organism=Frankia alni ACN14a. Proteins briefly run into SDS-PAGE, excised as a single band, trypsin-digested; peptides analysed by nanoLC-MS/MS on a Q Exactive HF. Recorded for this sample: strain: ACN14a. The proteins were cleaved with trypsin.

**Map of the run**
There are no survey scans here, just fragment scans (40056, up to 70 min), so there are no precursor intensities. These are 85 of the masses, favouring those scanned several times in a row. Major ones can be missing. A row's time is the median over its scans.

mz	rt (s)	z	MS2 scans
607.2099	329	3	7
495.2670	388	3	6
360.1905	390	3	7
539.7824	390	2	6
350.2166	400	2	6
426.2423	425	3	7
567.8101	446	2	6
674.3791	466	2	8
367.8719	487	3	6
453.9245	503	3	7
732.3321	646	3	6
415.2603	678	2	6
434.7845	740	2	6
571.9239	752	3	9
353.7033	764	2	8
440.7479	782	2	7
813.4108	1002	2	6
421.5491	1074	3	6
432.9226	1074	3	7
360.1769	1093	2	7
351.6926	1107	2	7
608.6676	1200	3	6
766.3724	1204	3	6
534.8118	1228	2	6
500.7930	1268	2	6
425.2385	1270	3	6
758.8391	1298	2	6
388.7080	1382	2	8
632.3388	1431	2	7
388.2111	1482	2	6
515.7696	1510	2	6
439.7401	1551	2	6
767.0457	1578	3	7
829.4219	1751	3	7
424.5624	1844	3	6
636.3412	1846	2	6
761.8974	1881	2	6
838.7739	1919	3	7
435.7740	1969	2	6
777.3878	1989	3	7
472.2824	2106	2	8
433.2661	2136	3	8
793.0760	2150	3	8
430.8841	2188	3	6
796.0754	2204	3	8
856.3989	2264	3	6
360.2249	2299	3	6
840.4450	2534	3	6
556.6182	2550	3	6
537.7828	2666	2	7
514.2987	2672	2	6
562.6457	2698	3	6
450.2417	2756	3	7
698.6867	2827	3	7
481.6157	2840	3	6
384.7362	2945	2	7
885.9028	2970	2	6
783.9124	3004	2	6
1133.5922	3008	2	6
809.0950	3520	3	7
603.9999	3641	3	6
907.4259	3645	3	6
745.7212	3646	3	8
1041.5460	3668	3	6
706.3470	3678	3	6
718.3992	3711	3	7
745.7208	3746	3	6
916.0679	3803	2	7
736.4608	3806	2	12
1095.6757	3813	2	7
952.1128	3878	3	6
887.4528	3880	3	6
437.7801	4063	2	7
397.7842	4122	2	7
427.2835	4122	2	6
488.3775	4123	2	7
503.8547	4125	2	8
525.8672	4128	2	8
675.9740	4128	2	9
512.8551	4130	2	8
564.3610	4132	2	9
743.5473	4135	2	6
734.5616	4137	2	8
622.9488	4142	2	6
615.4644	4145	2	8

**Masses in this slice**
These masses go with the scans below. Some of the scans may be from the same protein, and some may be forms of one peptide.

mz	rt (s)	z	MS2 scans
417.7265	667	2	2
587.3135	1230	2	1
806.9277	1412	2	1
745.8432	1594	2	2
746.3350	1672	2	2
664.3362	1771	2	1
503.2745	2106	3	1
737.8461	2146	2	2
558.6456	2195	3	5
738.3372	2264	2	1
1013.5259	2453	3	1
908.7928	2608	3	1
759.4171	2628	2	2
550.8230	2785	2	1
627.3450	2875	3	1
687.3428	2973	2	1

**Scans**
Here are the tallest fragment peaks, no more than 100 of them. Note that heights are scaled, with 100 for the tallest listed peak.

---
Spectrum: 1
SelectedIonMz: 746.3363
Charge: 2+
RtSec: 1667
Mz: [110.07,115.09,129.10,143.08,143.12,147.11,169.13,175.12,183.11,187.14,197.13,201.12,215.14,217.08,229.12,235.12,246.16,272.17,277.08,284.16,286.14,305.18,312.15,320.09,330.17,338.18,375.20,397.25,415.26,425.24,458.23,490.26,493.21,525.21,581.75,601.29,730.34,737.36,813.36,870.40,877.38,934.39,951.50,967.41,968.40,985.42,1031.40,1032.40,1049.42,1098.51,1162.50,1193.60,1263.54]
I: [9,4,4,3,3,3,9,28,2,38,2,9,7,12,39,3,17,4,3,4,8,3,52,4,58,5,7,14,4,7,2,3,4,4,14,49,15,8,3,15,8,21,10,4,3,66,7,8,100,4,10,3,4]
Sequence: LDTIN[Deamidated]GM[Oxidation]EPEEAR (99%)
Peak identities: {"y1": 175.12, "y2": 246.16, "y3": 375.20, "y5": 601.29, "y6": 730.34, "y7": 877.38, "y8": 934.39, "y9": 1049.42, "y9++": 525.21, "y10": 1162.50, "y10++": 581.75, "y11": 1263.54, "b2": 229.12, "b3": 330.17, "y8-CH4SO": 870.40, "y9-CH4SO": 985.42, "y9-H2O": 1031.40, "y9-NH3": 1032.40, "y9-CH4SO++": 493.21, "y10-CH4SO": 1098.51, "b3-H2O": 312.15, "b4-H2O": 425.24, "a2": 201.12, "internal-TI-CO": 187.14, "internal-TI-H2O": 197.13, "internal-TI": 215.14, "internal-DT": 217.08, "internal-M[Oxidation]E": 277.08, "internal-IN[Deamidated]G": 286.14, "internal-N[Deamidated]GM[Oxidation]": 320.09}

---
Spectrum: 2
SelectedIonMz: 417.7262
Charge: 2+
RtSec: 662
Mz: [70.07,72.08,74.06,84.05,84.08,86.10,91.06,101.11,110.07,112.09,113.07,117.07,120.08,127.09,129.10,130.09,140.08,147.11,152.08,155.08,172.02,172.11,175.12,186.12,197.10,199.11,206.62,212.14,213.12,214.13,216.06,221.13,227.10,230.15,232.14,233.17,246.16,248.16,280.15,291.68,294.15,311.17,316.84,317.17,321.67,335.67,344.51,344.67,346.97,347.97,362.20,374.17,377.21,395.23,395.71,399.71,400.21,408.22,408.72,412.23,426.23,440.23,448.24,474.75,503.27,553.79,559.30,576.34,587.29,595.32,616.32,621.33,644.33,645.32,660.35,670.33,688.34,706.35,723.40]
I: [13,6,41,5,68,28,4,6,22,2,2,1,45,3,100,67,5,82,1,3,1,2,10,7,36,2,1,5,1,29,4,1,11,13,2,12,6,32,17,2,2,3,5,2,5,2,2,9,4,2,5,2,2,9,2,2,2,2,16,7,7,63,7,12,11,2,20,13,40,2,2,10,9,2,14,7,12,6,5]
Sequence: GRPEFTK (98%)
Peak identities: {"y1": 147.11, "y2": 248.16, "y3": 395.23, "y5": 621.33, "y5++": 311.17, "b2": 214.13, "b4": 440.23, "b5": 587.29, "b5++": 294.15, "b6": 688.34, "b6++": 344.67, "y1-H2O": 129.10, "y1-NH3": 130.09, "y2-H2O": 230.15, "b2-NH3": 197.10, "b6-H2O": 670.33, "b6-H2O++": 335.67, "a4": 412.23, "a5": 559.30, "a6": 660.35, "prec-H2O++": 408.72, "internal-PE-CO": 199.11, "internal-PE": 227.10, "internal-PEF": 374.17, "imm. P": 70.07, "imm. T": 74.06, "imm. E-H2O": 84.05, "imm. K-NH3": 84.08, "imm. K": 101.11, "imm. R-NH3": 112.09, "imm. F": 120.08}

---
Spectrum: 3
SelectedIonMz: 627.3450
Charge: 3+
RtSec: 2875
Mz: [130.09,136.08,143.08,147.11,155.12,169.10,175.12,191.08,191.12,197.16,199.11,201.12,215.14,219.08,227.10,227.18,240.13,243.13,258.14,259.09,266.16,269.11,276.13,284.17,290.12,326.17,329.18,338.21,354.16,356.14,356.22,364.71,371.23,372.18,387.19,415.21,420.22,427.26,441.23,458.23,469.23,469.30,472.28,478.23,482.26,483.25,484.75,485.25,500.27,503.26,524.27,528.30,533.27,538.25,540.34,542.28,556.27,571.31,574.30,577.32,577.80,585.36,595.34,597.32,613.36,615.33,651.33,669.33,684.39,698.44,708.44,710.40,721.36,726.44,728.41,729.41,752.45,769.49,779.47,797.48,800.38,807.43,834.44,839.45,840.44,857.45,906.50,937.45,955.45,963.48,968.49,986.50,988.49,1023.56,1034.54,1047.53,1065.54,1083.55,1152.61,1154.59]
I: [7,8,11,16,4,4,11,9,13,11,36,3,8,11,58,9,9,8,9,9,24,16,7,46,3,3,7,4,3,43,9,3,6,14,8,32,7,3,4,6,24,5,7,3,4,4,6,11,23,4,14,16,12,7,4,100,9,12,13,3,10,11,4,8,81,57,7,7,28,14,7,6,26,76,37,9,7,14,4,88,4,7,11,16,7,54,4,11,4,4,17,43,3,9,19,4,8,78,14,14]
Sequence: KEEILLAPEELSIMHK (99%)
Peak identities: {"y1": 147.11, "y2": 284.17, "y3": 415.21, "y4": 528.30, "y5": 615.33, "y6": 728.41, "y6++": 364.71, "y7": 857.45, "y8": 986.50, "y9": 1083.55, "y9++": 542.28, "y10": 1154.59, "y10++": 577.80, "b2": 258.14, "b3": 387.19, "b4": 500.27, "b5": 613.36, "b6": 726.44, "b7": 797.48, "b9": 1023.56, "b10": 1152.61, "y1-NH3": 130.09, "y2-H2O": 266.16, "y5-H2O": 597.32, "y6-H2O": 710.40, "y7-H2O": 839.45, "y7-H2O++": 420.22, "y8-H2O": 968.49, "y8-H2O++": 484.75, "y9-H2O": 1065.54, "y9-H2O++": 533.27, "b2-H2O": 240.13, "b4-H2O": 482.26, "b4-NH3": 483.25, "b5-H2O": 595.34, "b6-H2O": 708.44, "b7-H2O": 779.47, "a4": 472.28, "a5": 585.36, "a6": 698.44, "a7": 769.49, "internal-AP": 169.10, "internal-PE-CO": 199.11, "internal-LS": 201.12, "internal-EI-CO": 215.14, "internal-PE": 227.10, "internal-IL": 227.18, "internal-EI": 243.13, "internal-EE": 259.09, "internal-MH": 269.11, "internal-EIL-H2O": 338.21, "internal-EEI-H2O": 354.16, "internal-PEE": 356.14, "internal-EIL": 356.22, "internal-EEI": 372.18, "internal-PEEL": 469.23, "internal-EILL": 469.30}

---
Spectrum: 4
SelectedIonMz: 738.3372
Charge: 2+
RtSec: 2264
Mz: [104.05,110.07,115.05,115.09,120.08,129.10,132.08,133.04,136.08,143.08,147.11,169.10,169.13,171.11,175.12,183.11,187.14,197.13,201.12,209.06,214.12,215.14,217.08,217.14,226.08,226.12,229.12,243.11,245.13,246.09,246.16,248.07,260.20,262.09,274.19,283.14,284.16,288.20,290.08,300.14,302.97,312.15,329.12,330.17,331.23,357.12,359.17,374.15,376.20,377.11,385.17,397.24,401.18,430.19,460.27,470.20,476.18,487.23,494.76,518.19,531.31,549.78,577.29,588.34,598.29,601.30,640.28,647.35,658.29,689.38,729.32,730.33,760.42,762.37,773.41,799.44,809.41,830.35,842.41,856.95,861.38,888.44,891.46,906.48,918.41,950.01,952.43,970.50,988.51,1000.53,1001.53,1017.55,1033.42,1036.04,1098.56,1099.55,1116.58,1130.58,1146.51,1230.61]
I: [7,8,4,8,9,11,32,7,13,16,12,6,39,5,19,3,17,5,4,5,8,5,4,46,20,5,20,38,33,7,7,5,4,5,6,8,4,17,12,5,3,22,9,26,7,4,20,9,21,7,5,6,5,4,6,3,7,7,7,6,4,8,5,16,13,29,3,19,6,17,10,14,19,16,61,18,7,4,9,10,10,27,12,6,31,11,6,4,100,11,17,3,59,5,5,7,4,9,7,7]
Against scan 1, this peptide measures about 16.00 Da lighter. Recurring here: scan 1's b2, b3, y1, y2, y5 and y6. Moved by the same mass: scan 1's y7 to 861.38, y8 to 918.41, y9 to 1033.42, y10 to 1146.51.
Sequence: LDTIN[Deamidated]GMEPEEAR (99%)
Peak identities: {"y1": 175.12, "y2": 246.16, "y5": 601.30, "y6": 730.33, "y7": 861.38, "y8": 918.41, "y9": 1033.42, "y10": 1146.51, "b2": 229.12, "b3": 330.17, "b3-H2O": 312.15, "b7-NH3": 729.32, "a2": 201.12, "imm. M": 104.05}

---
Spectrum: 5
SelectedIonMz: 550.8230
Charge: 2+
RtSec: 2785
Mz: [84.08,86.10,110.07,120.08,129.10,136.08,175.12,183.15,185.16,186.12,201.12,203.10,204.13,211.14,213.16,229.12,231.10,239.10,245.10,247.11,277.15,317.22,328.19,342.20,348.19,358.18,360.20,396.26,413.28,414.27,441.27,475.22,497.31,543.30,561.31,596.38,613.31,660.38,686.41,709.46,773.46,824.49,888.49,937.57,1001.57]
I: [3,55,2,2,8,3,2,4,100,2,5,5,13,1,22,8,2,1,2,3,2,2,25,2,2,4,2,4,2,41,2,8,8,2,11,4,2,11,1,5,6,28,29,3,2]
Sequence: VIDLVM[Oxidation]PIGK (99%)
Peak identities: {"y2": 204.13, "y3": 317.22, "y4": 414.27, "y5": 561.31, "y6": 660.38, "y7": 773.46, "y8": 888.49, "y9": 1001.57, "b2": 213.16, "b3": 328.19, "b4": 441.27, "y1-H2O": 129.10, "y2-H2O": 186.12, "y4-H2O": 396.26, "y5-CH4SO": 497.31, "y6-CH4SO": 596.38, "y7-CH4SO": 709.46, "y8-CH4SO": 824.49, "y9-CH4SO": 937.57, "a2": 185.16, "a4": 413.28, "internal-PI-CO": 183.15, "internal-ID-CO": 201.12, "internal-PI": 211.14, "internal-ID": 229.12, "internal-M[Oxidation]P": 245.10, "internal-VM[Oxidation]": 247.11, "internal-IDL": 342.20, "internal-M[Oxidation]PI": 358.18, "internal-LVM[Oxidation]": 360.20, "internal-DLVM[Oxidation]": 475.22, "imm. K-NH3": 84.08, "imm. L/I": 86.10}

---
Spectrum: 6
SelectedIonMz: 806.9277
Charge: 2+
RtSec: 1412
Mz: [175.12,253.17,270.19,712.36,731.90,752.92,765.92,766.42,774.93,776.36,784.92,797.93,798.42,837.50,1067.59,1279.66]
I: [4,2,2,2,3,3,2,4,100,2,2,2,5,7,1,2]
Sequence: LRM[Oxidation]ETEPHLLTTR (90%)
Peak identities: {"y1": 175.12, "y7": 837.50, "y9": 1067.59, "b2": 270.19, "b6": 776.36, "y11-CH4SO": 1279.66, "b2-NH3": 253.17, "b6-CH4SO": 712.36, "prec-CH4SO++": 774.93, "prec-H2O++": 797.93, "prec-NH3++": 798.42}

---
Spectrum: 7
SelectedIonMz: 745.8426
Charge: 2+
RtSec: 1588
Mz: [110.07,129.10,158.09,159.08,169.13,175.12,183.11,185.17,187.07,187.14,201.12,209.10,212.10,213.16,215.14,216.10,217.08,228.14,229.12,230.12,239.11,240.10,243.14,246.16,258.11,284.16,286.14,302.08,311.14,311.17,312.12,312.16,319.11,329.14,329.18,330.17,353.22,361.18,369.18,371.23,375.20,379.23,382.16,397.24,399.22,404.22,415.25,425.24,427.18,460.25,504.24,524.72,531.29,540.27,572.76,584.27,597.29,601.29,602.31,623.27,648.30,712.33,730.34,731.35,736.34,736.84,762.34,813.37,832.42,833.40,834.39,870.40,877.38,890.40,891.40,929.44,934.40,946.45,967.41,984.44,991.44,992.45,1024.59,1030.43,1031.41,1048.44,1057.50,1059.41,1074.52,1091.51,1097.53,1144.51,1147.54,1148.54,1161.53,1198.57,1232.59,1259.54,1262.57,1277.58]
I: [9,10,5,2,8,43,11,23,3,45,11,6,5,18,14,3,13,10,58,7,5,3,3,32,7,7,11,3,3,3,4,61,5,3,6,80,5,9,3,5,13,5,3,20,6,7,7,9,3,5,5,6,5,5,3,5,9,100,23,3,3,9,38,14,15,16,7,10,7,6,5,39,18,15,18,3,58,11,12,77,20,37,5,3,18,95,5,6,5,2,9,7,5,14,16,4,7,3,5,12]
Against scan 1, the neutral mass is about 0.99 Da lighter. Shared peaks include that scan's b3, y1, y2, y3, y5, y6, y7 and y8. Shifted by that mass, divided by the ion's charge: that scan's y9 to 1048.44, y9++ to 524.72, y11 to 1262.57.
Sequence: LDTINGM[Oxidation]EPEEAR (99%)
Peak identities: {"y1": 175.12, "y2": 246.16, "y3": 375.20, "y4": 504.24, "y5": 601.29, "y6": 730.34, "y7": 877.38, "y8": 934.40, "y9": 1048.44, "y9++": 524.72, "y11": 1262.57, "b2": 229.12, "b3": 330.17, "b8": 890.40, "y1-NH3": 158.09, "y5-NH3": 584.27, "y6-H2O": 712.33, "y7-CH4SO": 813.37, "y8-CH4SO": 870.40, "y9-CH4SO": 984.44, "y9-H2O": 1030.43, "y9-NH3": 1031.41, "y10-NH3++": 572.76, "y11-CH4SO": 1198.57, "y11-NH3++": 623.27, "b3-H2O": 312.16, "b4-H2O": 425.24, "b5-NH3": 540.27, "b6-NH3": 597.29, "a2": 201.12, "prec-H2O++": 736.84, "internal-TI-CO": 187.14, "internal-TI": 215.14, "internal-DT": 217.08, "internal-IN": 228.14, "internal-TIN-H2O": 311.17, "internal-NGM[Oxidation]": 319.11, "internal-TIN": 329.18, "internal-PEEA": 427.18}

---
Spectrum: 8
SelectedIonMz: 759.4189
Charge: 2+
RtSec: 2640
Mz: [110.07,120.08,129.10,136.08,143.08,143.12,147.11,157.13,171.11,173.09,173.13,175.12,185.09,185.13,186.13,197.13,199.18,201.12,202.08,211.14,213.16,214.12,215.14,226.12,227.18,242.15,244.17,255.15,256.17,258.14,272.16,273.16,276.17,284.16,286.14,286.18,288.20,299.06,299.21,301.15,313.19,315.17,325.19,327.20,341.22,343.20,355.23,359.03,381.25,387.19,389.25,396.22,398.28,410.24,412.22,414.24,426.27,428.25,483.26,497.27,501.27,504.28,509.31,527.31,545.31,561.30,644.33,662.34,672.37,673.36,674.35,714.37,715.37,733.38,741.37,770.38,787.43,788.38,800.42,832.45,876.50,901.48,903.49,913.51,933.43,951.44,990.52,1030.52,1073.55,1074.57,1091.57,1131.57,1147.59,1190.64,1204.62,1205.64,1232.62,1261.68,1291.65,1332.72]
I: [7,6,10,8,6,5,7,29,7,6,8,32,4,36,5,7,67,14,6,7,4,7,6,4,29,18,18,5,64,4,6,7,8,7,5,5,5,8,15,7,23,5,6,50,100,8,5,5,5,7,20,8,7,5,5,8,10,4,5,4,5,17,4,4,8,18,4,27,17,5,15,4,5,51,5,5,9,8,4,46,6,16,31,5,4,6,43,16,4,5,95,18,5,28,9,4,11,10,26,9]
Sequence: ILSGGVDSTALYPPK (90%)
Peak identities: {"y1": 147.11, "y2": 244.17, "y3": 341.22, "y4": 504.28, "y8": 876.50, "y11": 1147.59, "y12": 1204.62, "y13": 1291.65, "b2": 227.18, "b5": 428.25, "b6": 527.31, "b10": 901.48, "y1-H2O": 129.10, "y10-NH3": 1073.55, "b5-H2O": 410.24, "b6-H2O": 509.31, "a2": 199.18, "internal-SGG": 202.08, "internal-GGV": 214.12, "internal-LSG": 258.14, "internal-TAL": 286.18, "internal-SGGV": 301.15, "internal-LSGG": 315.17, "imm. Y": 136.08}
Probably co-isolated: AIAAVTSAVATGDLTR [z=2] - y1 175.12, b2 185.13, b3 256.17, y2 276.17, b4 327.20, y3 389.25, b5 426.27, y5 561.30, y6 662.34, y7 733.38, y8 832.45, y9 903.49, y10 990.52, y11 1091.57, y12 1190.64, y13 1261.68, y14 1332.72

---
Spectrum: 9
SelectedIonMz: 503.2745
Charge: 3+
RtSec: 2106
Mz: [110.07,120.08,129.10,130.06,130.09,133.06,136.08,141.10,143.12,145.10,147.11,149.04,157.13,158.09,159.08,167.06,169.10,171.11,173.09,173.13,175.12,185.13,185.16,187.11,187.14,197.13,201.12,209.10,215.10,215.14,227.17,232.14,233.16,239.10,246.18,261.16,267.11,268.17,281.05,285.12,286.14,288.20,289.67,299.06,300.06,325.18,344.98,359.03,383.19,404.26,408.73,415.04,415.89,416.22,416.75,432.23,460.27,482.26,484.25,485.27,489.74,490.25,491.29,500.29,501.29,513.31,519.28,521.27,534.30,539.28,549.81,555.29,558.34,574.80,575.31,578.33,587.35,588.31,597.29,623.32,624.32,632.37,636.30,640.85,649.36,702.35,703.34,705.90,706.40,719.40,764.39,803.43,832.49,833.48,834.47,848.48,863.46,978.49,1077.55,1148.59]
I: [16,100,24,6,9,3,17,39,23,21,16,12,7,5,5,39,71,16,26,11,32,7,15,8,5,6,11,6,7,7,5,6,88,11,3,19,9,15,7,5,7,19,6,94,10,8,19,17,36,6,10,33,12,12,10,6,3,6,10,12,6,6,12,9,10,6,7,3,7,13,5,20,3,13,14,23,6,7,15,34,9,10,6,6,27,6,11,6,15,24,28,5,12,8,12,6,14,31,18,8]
Sequence: IFPAVDVDASSTRK at M+2 (99%)
Peak identities: {"y1": 147.11, "y3": 404.26, "y4": 491.29, "y5": 578.33, "y5++": 289.67, "y6": 649.36, "y6++": 325.18, "y7": 764.39, "y8": 863.46, "y8++": 432.23, "y9": 978.49, "y9++": 489.74, "y10": 1077.55, "y10++": 539.28, "y11": 1148.59, "y11++": 574.80, "y12++": 623.32, "y12+++": 415.89, "b2": 261.16, "y1-H2O": 129.10, "y1-NH3": 130.09, "a2": 233.16, "internal-PAV": 268.17, "internal-AVD": 286.14, "internal-PAVD": 383.19, "internal-PAVDV": 482.26, "internal-PAVDVD": 597.29, "imm. F": 120.08, "y12+++ isotope": 416.22, "y9++ isotope": 490.25}

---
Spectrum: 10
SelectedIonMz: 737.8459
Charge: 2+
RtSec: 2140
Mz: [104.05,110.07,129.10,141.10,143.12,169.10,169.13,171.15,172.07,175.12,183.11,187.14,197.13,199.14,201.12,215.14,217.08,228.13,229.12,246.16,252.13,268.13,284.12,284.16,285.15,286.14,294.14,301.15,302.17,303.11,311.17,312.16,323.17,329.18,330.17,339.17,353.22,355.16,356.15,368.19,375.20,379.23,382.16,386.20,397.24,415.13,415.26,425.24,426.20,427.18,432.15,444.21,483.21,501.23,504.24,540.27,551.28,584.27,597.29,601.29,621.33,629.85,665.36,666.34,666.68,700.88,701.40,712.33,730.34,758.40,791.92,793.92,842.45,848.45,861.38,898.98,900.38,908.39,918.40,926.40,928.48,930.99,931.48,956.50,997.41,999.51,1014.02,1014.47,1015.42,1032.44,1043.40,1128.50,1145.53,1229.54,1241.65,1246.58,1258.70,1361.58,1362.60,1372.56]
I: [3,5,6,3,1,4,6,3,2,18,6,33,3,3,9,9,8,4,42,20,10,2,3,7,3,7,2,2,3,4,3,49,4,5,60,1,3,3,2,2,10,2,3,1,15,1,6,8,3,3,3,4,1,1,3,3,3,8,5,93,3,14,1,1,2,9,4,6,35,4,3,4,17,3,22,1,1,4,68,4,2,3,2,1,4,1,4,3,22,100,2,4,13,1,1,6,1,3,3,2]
Against scan 4, this peptide measures about 0.98 Da lighter. The peaks in common include scan 4's b2, b3, y1, y2, y5, y6, y7 and y8. Moved by the same mass: scan 4's y9 to 1032.44, y10 to 1145.53.
Sequence: LDTINGMEPEEAR (99%)
Peak identities: {"y1": 175.12, "y2": 246.16, "y3": 375.20, "y4": 504.24, "y5": 601.29, "y6": 730.34, "y7": 861.38, "y8": 918.40, "y9": 1032.44, "y10": 1145.53, "y11": 1246.58, "b2": 229.12, "b3": 330.17, "b11": 1229.54, "y5-NH3": 584.27, "y6-H2O": 712.33, "y8-H2O": 900.38, "y9-NH3": 1015.42, "y10-NH3": 1128.50, "b3-H2O": 312.16, "b4-H2O": 425.24, "b5-NH3": 540.27, "b6-NH3": 597.29, "a2": 201.12, "a3": 302.17, "internal-NG": 172.07, "internal-TI-CO": 187.14, "internal-TI-H2O": 197.13, "internal-TI": 215.14, "internal-DT": 217.08, "internal-IN": 228.13, "internal-NGM": 303.11, "internal-TIN-H2O": 311.17, "internal-TIN": 329.18, "internal-EPE": 356.15, "internal-TING": 386.20, "internal-PEEA": 427.18, "internal-NGME": 432.15, "internal-DTIN": 444.21, "imm. M": 104.05}

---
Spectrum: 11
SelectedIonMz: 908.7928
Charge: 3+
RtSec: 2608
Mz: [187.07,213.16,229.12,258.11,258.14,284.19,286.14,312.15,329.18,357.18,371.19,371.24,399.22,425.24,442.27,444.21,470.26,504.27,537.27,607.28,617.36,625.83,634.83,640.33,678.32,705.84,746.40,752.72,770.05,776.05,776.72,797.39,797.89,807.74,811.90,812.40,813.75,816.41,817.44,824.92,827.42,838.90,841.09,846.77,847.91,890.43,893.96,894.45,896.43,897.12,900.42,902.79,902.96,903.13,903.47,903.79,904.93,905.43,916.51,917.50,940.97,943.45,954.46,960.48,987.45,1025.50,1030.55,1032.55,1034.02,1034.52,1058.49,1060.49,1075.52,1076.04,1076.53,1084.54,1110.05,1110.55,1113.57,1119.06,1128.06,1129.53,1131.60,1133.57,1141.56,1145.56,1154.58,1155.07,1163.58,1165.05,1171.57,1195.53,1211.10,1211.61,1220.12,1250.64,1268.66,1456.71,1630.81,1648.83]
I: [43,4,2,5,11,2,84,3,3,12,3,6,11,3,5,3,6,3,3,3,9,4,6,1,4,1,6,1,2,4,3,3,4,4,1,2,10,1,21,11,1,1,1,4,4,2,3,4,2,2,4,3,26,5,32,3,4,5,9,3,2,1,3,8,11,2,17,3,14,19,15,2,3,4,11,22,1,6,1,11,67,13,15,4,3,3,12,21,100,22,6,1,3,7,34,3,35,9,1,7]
Sequence: GEVIASTFDRPPADHTNVAELSIER (99%)
Peak identities: {"y4": 504.27, "y5": 617.36, "y6": 746.40, "y7": 817.44, "y8": 916.51, "y9": 1030.55, "y10": 1131.60, "y11": 1268.66, "y11++": 634.83, "y15": 1648.83, "y15++": 824.92, "y16++": 902.96, "y17++": 960.48, "y18++": 1034.02, "y19++": 1084.54, "y20++": 1128.06, "y21++": 1163.58, "y22++": 1220.12, "y22+++": 813.75, "y23+++": 846.77, "b2": 187.07, "b3": 286.14, "b4": 399.22, "b5": 470.26, "b10": 1076.53, "b14": 1456.71, "b15++": 797.39, "b16++": 847.91, "b17++": 904.93, "b18++": 954.46, "b23++": 1211.10, "y11-H2O": 1250.64, "y11-H2O++": 625.83, "y15-H2O": 1630.81, "y15-NH3++": 816.41, "y16-H2O++": 893.96, "y16-NH3++": 894.45, "y18-NH3++": 1025.50, "y19-NH3++": 1076.04, "y20-H2O++": 1119.06, "y21-NH3++": 1155.07, "y22-NH3++": 1211.61, "b7-H2O": 640.33, "b16-H2O++": 838.90, "b22-H2O++": 1145.56, "a3": 258.14, "a5": 442.27, "prec-H2O+++": 902.79, "prec-NH3+++": 903.13, "internal-VI": 213.16, "internal-EV": 229.12, "internal-VIA": 284.19, "b15++ isotope": 797.89, "y16++ isotope": 903.47, "b17++ isotope": 905.43, "y18++ isotope": 1034.52}

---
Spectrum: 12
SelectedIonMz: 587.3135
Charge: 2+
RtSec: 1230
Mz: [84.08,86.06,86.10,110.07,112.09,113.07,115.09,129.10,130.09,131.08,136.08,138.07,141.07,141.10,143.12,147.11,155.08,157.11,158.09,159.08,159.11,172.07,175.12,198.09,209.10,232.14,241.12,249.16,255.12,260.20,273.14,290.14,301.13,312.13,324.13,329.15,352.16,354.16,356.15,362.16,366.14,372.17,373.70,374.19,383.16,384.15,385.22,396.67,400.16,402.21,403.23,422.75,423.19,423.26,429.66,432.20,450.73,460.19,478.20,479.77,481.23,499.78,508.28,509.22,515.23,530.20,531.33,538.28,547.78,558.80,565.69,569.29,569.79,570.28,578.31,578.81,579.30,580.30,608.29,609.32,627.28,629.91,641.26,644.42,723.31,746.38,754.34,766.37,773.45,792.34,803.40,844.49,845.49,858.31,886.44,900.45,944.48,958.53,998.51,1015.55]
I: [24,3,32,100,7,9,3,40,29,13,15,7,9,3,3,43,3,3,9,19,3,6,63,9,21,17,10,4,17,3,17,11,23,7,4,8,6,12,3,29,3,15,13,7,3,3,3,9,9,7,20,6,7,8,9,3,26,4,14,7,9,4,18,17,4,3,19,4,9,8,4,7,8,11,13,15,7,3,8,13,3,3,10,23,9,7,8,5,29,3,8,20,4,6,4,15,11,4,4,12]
Sequence: GTGNAELKLDR (99%)
Peak identities: {"y1": 175.12, "y2": 290.14, "y3": 403.23, "y4": 531.33, "y5": 644.42, "y6": 773.45, "y7": 844.49, "y7++": 422.75, "y8": 958.53, "y8++": 479.77, "y9": 1015.55, "y9++": 508.28, "y10++": 558.80, "b2": 159.08, "y1-H2O": 157.11, "y1-NH3": 158.09, "y3-H2O": 385.22, "y9-NH3": 998.51, "y9-NH3++": 499.78, "b2-H2O": 141.07, "b3-H2O": 198.09, "b4-H2O": 312.13, "b5-H2O": 383.16, "b5-NH3": 384.15, "a2": 131.08, "prec-H2O++": 578.31, "prec-NH3++": 578.81, "imm. K-NH3": 84.08, "imm. L/I": 86.10, "imm. R-NH3": 112.09}

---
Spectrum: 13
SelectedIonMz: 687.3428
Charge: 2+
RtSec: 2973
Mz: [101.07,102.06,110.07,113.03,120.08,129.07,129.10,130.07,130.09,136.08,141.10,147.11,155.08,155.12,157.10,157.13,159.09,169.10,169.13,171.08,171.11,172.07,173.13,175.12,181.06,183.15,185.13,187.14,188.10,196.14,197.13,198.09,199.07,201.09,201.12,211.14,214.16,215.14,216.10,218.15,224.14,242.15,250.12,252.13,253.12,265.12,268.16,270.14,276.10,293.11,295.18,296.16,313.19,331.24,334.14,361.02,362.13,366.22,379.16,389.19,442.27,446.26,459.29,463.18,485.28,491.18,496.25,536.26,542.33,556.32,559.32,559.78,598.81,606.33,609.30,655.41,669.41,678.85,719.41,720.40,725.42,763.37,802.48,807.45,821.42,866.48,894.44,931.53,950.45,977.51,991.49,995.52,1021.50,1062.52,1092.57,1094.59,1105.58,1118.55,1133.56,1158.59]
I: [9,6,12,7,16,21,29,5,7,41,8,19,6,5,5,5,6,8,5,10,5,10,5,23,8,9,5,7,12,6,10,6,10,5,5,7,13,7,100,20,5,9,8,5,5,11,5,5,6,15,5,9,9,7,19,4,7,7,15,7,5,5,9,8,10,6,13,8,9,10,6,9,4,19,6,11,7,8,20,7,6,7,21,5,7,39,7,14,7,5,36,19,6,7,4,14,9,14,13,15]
Sequence: TNYEFLM[Oxidation]QIAK (99%)
Peak identities: {"y1": 147.11, "y2": 218.15, "y3": 331.24, "y4": 459.29, "y5": 606.33, "y6": 719.41, "y7": 866.48, "y8": 995.52, "y9": 1158.59, "b2": 216.10, "b3": 379.16, "y1-H2O": 129.10, "y1-NH3": 130.09, "y2-NH3": 201.12, "y4-NH3": 442.27, "y5-CH4SO": 542.33, "y6-CH4SO": 655.41, "y7-CH4SO": 802.48, "y8-CH4SO": 931.53, "y8-H2O": 977.51, "y9-CH4SO": 1094.59, "b2-H2O": 198.09, "b2-NH3": 199.07, "b3-NH3": 362.13, "b4-NH3": 491.18, "a2": 188.10, "internal-QIA": 313.19, "internal-LM[Oxidation]Q": 389.19, "internal-FLM[Oxidation]Q": 536.26, "imm. Q": 101.07, "imm. E": 102.06, "imm. F": 120.08, "imm. Y": 136.08}
Probably co-isolated: GVVPAEFDAEIAR [z=2] - b2 157.10, y1 175.12, y5 559.32, y7 821.42, y8 950.45, y9 1021.50, y10 1118.55

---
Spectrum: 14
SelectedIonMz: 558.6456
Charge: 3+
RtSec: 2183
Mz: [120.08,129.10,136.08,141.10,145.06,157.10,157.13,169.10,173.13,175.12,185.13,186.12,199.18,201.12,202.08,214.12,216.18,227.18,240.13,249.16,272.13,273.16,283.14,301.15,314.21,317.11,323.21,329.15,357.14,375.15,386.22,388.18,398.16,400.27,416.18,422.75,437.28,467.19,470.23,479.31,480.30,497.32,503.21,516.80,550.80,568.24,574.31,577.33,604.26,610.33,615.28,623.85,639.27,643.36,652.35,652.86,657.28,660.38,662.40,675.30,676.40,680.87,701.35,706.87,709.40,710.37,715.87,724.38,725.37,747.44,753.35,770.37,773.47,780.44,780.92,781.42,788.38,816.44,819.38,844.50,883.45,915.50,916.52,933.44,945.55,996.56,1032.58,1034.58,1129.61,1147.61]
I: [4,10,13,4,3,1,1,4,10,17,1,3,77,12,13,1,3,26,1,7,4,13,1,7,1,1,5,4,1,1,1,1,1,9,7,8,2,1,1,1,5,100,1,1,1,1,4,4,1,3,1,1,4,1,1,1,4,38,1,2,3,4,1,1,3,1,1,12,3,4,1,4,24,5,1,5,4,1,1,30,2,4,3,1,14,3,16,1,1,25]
Relative to scan 8, the neutral mass is about 156.09 Da heavier. The peaks in common include scan 8's b2. Moved by the same mass: that scan's y2 to 400.27 (y3 here), y3 to 497.32 (y4 here), y4 to 660.38 (y5 here), y8 to 1032.58 (y9 here).
Sequence: ILSGGVDSTALYPPKR (99%)
Peak identities: {"y1": 175.12, "y3": 400.27, "y4": 497.32, "y4++": 249.16, "y5": 660.38, "y6": 773.47, "y7": 844.50, "y8": 945.55, "y9": 1032.58, "y9++": 516.80, "y10": 1147.61, "y10++": 574.31, "y11++": 623.85, "y12++": 652.35, "y13++": 680.87, "y14++": 724.38, "y15++": 780.92, "b2": 227.18, "b3": 314.21, "y4-H2O": 479.31, "y4-NH3": 480.30, "y5-NH3": 643.36, "y10-H2O": 1129.61, "y14-NH3++": 715.87, "b10-H2O": 883.45, "a2": 199.18, "internal-GV-CO": 129.10, "internal-SG": 145.06, "internal-GV": 157.10, "internal-AL-CO": 157.13, "internal-LS-CO": 173.13, "internal-AL": 185.13, "internal-LS": 201.12, "internal-SGG": 202.08, "internal-GGV": 214.12, "internal-GVD": 272.13, "internal-SGGV": 301.15, "internal-PPK": 323.21, "internal-GGVD": 329.15, "imm. Y": 136.08, "y12++ isotope": 652.86}

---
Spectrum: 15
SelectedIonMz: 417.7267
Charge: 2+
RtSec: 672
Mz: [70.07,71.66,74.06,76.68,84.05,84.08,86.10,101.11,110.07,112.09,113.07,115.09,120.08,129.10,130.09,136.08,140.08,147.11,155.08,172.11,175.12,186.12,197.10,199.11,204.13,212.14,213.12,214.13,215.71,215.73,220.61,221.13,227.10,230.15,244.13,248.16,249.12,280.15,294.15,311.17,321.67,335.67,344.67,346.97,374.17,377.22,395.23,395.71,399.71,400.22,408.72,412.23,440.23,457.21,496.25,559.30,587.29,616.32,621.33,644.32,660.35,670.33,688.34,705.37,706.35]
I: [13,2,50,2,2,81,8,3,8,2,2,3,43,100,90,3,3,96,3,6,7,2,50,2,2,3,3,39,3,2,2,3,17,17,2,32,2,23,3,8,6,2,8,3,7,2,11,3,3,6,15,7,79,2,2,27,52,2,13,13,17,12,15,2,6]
Same precursor as scan 2 and at about the same time. Recurring here: that scan's b5++, b6, b6++, y1, y2, y3, y5 and y5++.
Sequence: GRPEFTK (95%)
Peak identities: {"y1": 147.11, "y2": 248.16, "y3": 395.23, "y5": 621.33, "y5++": 311.17, "b2": 214.13, "b4": 440.23, "b4++": 220.61, "b5": 587.29, "b5++": 294.15, "b6": 688.34, "b6++": 344.67, "y1-H2O": 129.10, "y1-NH3": 130.09, "y2-H2O": 230.15, "y3-H2O": 377.22, "b2-NH3": 197.10, "b6-H2O": 670.33, "b6-H2O++": 335.67, "a4": 412.23, "a5": 559.30, "a6": 660.35, "prec-H2O++": 408.72, "internal-PE-CO": 199.11, "internal-FT-CO": 221.13, "internal-PE": 227.10, "internal-FT": 249.12, "internal-PEF": 374.17, "imm. P": 70.07, "imm. T": 74.06, "imm. E-H2O": 84.05, "imm. K-NH3": 84.08, "imm. K": 101.11, "imm. R-NH3": 112.09, "imm. F": 120.08}

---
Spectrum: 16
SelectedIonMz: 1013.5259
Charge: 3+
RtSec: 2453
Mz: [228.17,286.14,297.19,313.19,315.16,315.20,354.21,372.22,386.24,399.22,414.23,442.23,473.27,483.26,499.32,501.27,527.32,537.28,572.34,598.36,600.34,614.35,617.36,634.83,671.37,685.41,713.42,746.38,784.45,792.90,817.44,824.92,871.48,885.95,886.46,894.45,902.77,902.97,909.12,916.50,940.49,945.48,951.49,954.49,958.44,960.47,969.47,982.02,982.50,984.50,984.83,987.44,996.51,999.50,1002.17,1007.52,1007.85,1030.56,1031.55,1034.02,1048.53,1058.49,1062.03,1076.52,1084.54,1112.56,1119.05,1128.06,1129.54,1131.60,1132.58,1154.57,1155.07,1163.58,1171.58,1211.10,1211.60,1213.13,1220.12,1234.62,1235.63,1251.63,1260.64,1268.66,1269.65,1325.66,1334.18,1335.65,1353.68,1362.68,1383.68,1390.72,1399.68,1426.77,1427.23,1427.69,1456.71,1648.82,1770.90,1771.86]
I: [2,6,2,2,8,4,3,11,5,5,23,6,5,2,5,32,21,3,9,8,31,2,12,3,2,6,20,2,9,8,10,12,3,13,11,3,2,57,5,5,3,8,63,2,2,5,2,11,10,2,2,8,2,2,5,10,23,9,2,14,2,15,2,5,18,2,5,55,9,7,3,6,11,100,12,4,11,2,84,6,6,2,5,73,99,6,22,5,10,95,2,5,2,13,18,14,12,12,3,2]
Relative to scan 11, the neutral mass is about 314.20 Da heavier. The peaks in common include scan 11's y15++, y16++, y17++, y18++, y19++, y20++, y21++ and y22++. Shifted by that mass: scan 11's b2 to 501.27 (b5 here), b3 to 600.34 (b6 here), b4 to 713.42 (b7 here), b5 to 784.45 (b8 here), b10 to 1390.72 (b13 here).
Sequence: SVKGEVIASTFDRPPADHTNVAELSIER (99%)
Peak identities: {"y5": 617.36, "y7": 817.44, "y8": 916.50, "y9": 1030.56, "y10": 1131.60, "y11": 1268.66, "y11++": 634.83, "y12": 1383.68, "y15": 1648.82, "y15++": 824.92, "y16++": 902.97, "y17++": 960.47, "y18++": 1034.02, "y19++": 1084.54, "y20++": 1128.06, "y21++": 1163.58, "y22++": 1220.12, "y23++": 1269.65, "y24++": 1334.18, "y25++": 1362.68, "b3": 315.20, "b4": 372.22, "b5": 501.27, "b6": 600.34, "b7": 713.42, "b8": 784.45, "b9": 871.48, "b12": 1234.62, "b13": 1390.72, "b17": 1770.90, "b17++": 885.95, "b18++": 954.49, "b20++": 1062.03, "b23++": 1211.60, "y11-NH3": 1251.63, "y16-NH3++": 894.45, "y17-H2O++": 951.49, "y20-H2O++": 1119.05, "y21-H2O++": 1154.57, "y21-NH3++": 1155.07, "y22-H2O++": 1211.10, "y23-H2O++": 1260.64, "y24-NH3++": 1325.66, "y25-H2O++": 1353.68, "b3-H2O": 297.19, "b4-H2O": 354.21, "b5-H2O": 483.26, "b18-H2O++": 945.48, "b19-NH3++": 996.51, "a5": 473.27, "a6": 572.34, "prec-H2O+++": 1007.52, "prec-NH3+++": 1007.85, "internal-VK": 228.17, "internal-GEV": 286.14, "internal-KGE": 315.16, "internal-GEVI": 399.22, "internal-VKGE": 414.23, "b12 isotope": 1235.63}

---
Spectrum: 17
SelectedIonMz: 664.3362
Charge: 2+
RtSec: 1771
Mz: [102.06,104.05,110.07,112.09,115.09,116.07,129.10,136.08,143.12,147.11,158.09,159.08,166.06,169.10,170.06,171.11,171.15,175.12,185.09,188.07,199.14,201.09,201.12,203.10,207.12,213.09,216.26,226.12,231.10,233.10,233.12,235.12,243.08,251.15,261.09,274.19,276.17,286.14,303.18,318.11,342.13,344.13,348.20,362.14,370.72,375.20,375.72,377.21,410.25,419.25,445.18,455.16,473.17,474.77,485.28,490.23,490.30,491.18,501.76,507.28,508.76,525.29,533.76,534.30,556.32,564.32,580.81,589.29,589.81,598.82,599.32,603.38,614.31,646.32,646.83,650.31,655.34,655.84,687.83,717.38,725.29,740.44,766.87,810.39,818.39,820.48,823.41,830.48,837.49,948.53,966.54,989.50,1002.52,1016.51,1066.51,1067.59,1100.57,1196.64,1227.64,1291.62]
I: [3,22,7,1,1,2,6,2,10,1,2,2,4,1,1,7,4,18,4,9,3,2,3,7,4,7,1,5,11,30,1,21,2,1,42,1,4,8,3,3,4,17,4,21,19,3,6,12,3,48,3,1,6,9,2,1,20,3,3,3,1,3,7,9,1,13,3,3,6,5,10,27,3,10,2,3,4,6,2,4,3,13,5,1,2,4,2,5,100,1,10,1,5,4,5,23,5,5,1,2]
Relative to scan 6, this peptide measures about 285.18 Da lighter. Shared peaks include that scan's y1, y7 and y9. Shifted by that mass: that scan's b6 to 491.18 (b4 here).
Sequence: METEPHLLTTR (99%)
Peak identities: {"y1": 175.12, "y2": 276.17, "y3": 377.21, "y4": 490.30, "y5": 603.38, "y6": 740.44, "y6++": 370.72, "y7": 837.49, "y7++": 419.25, "y8": 966.54, "y9": 1067.59, "y9++": 534.30, "y10": 1196.64, "y10++": 598.82, "b2": 261.09, "b3": 362.14, "b4": 491.18, "b6": 725.29, "y1-NH3": 158.09, "y7-H2O++": 410.25, "y8-H2O": 948.53, "y8-H2O++": 474.77, "y9-H2O++": 525.29, "y10-H2O++": 589.81, "b2-H2O": 243.08, "b3-H2O": 344.13, "b4-H2O": 473.17, "a2": 233.10, "prec-H2O++": 655.34, "internal-TT-H2O": 185.09, "internal-TT": 203.10, "internal-PH-CO": 207.12, "internal-ET-H2O": 213.09, "internal-ET": 231.10, "internal-PH": 235.12, "internal-HL": 251.15, "internal-PHL": 348.20, "imm. E": 102.06, "imm. M": 104.05, "imm. H": 110.07, "imm. R-NH3": 112.09, "prec-H2O++ isotope": 655.84}

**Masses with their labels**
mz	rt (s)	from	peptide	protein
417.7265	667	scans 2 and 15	GRPEFTK	rho
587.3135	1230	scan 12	GTGNAELKLDR	rho
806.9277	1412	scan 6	LRM[Oxidation]ETEPHLLTTR	rho
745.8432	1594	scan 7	LDTINGM[Oxidation]EPEEAR	rho
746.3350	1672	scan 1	LDTIN[Deamidated]GM[Oxidation]EPEEAR	rho
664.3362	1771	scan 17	METEPHLLTTR	rho
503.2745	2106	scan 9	IFPAVDVDASSTRK at M+2	rho
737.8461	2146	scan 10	LDTINGMEPEEAR	rho
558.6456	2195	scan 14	ILSGGVDSTALYPPKR	rho
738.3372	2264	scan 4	LDTIN[Deamidated]GMEPEEAR	rho
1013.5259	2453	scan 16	SVKGEVIASTFDRPPADHTNVAELSIER	rho
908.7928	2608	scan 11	GEVIASTFDRPPADHTNVAELSIER	rho
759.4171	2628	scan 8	ILSGGVDSTALYPPK	rho
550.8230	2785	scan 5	VIDLVM[Oxidation]PIGK	rho
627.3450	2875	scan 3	KEEILLAPEELSIMHK	rho
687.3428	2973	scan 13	TNYEFLM[Oxidation]QIAK	rho

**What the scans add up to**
- Scans 1, 2, 3, 4, 5, 6, 7, 8, 9, 10, 11, 12, 13, 14, 15, 16 and 17: 13 peptides of Transcription termination factor Rho (rho, Q0RD98). These scans cover residues 486-505, 515-537, 589-616, 651-666, 704-714, 721-749 and 775-785 of its 791 residues.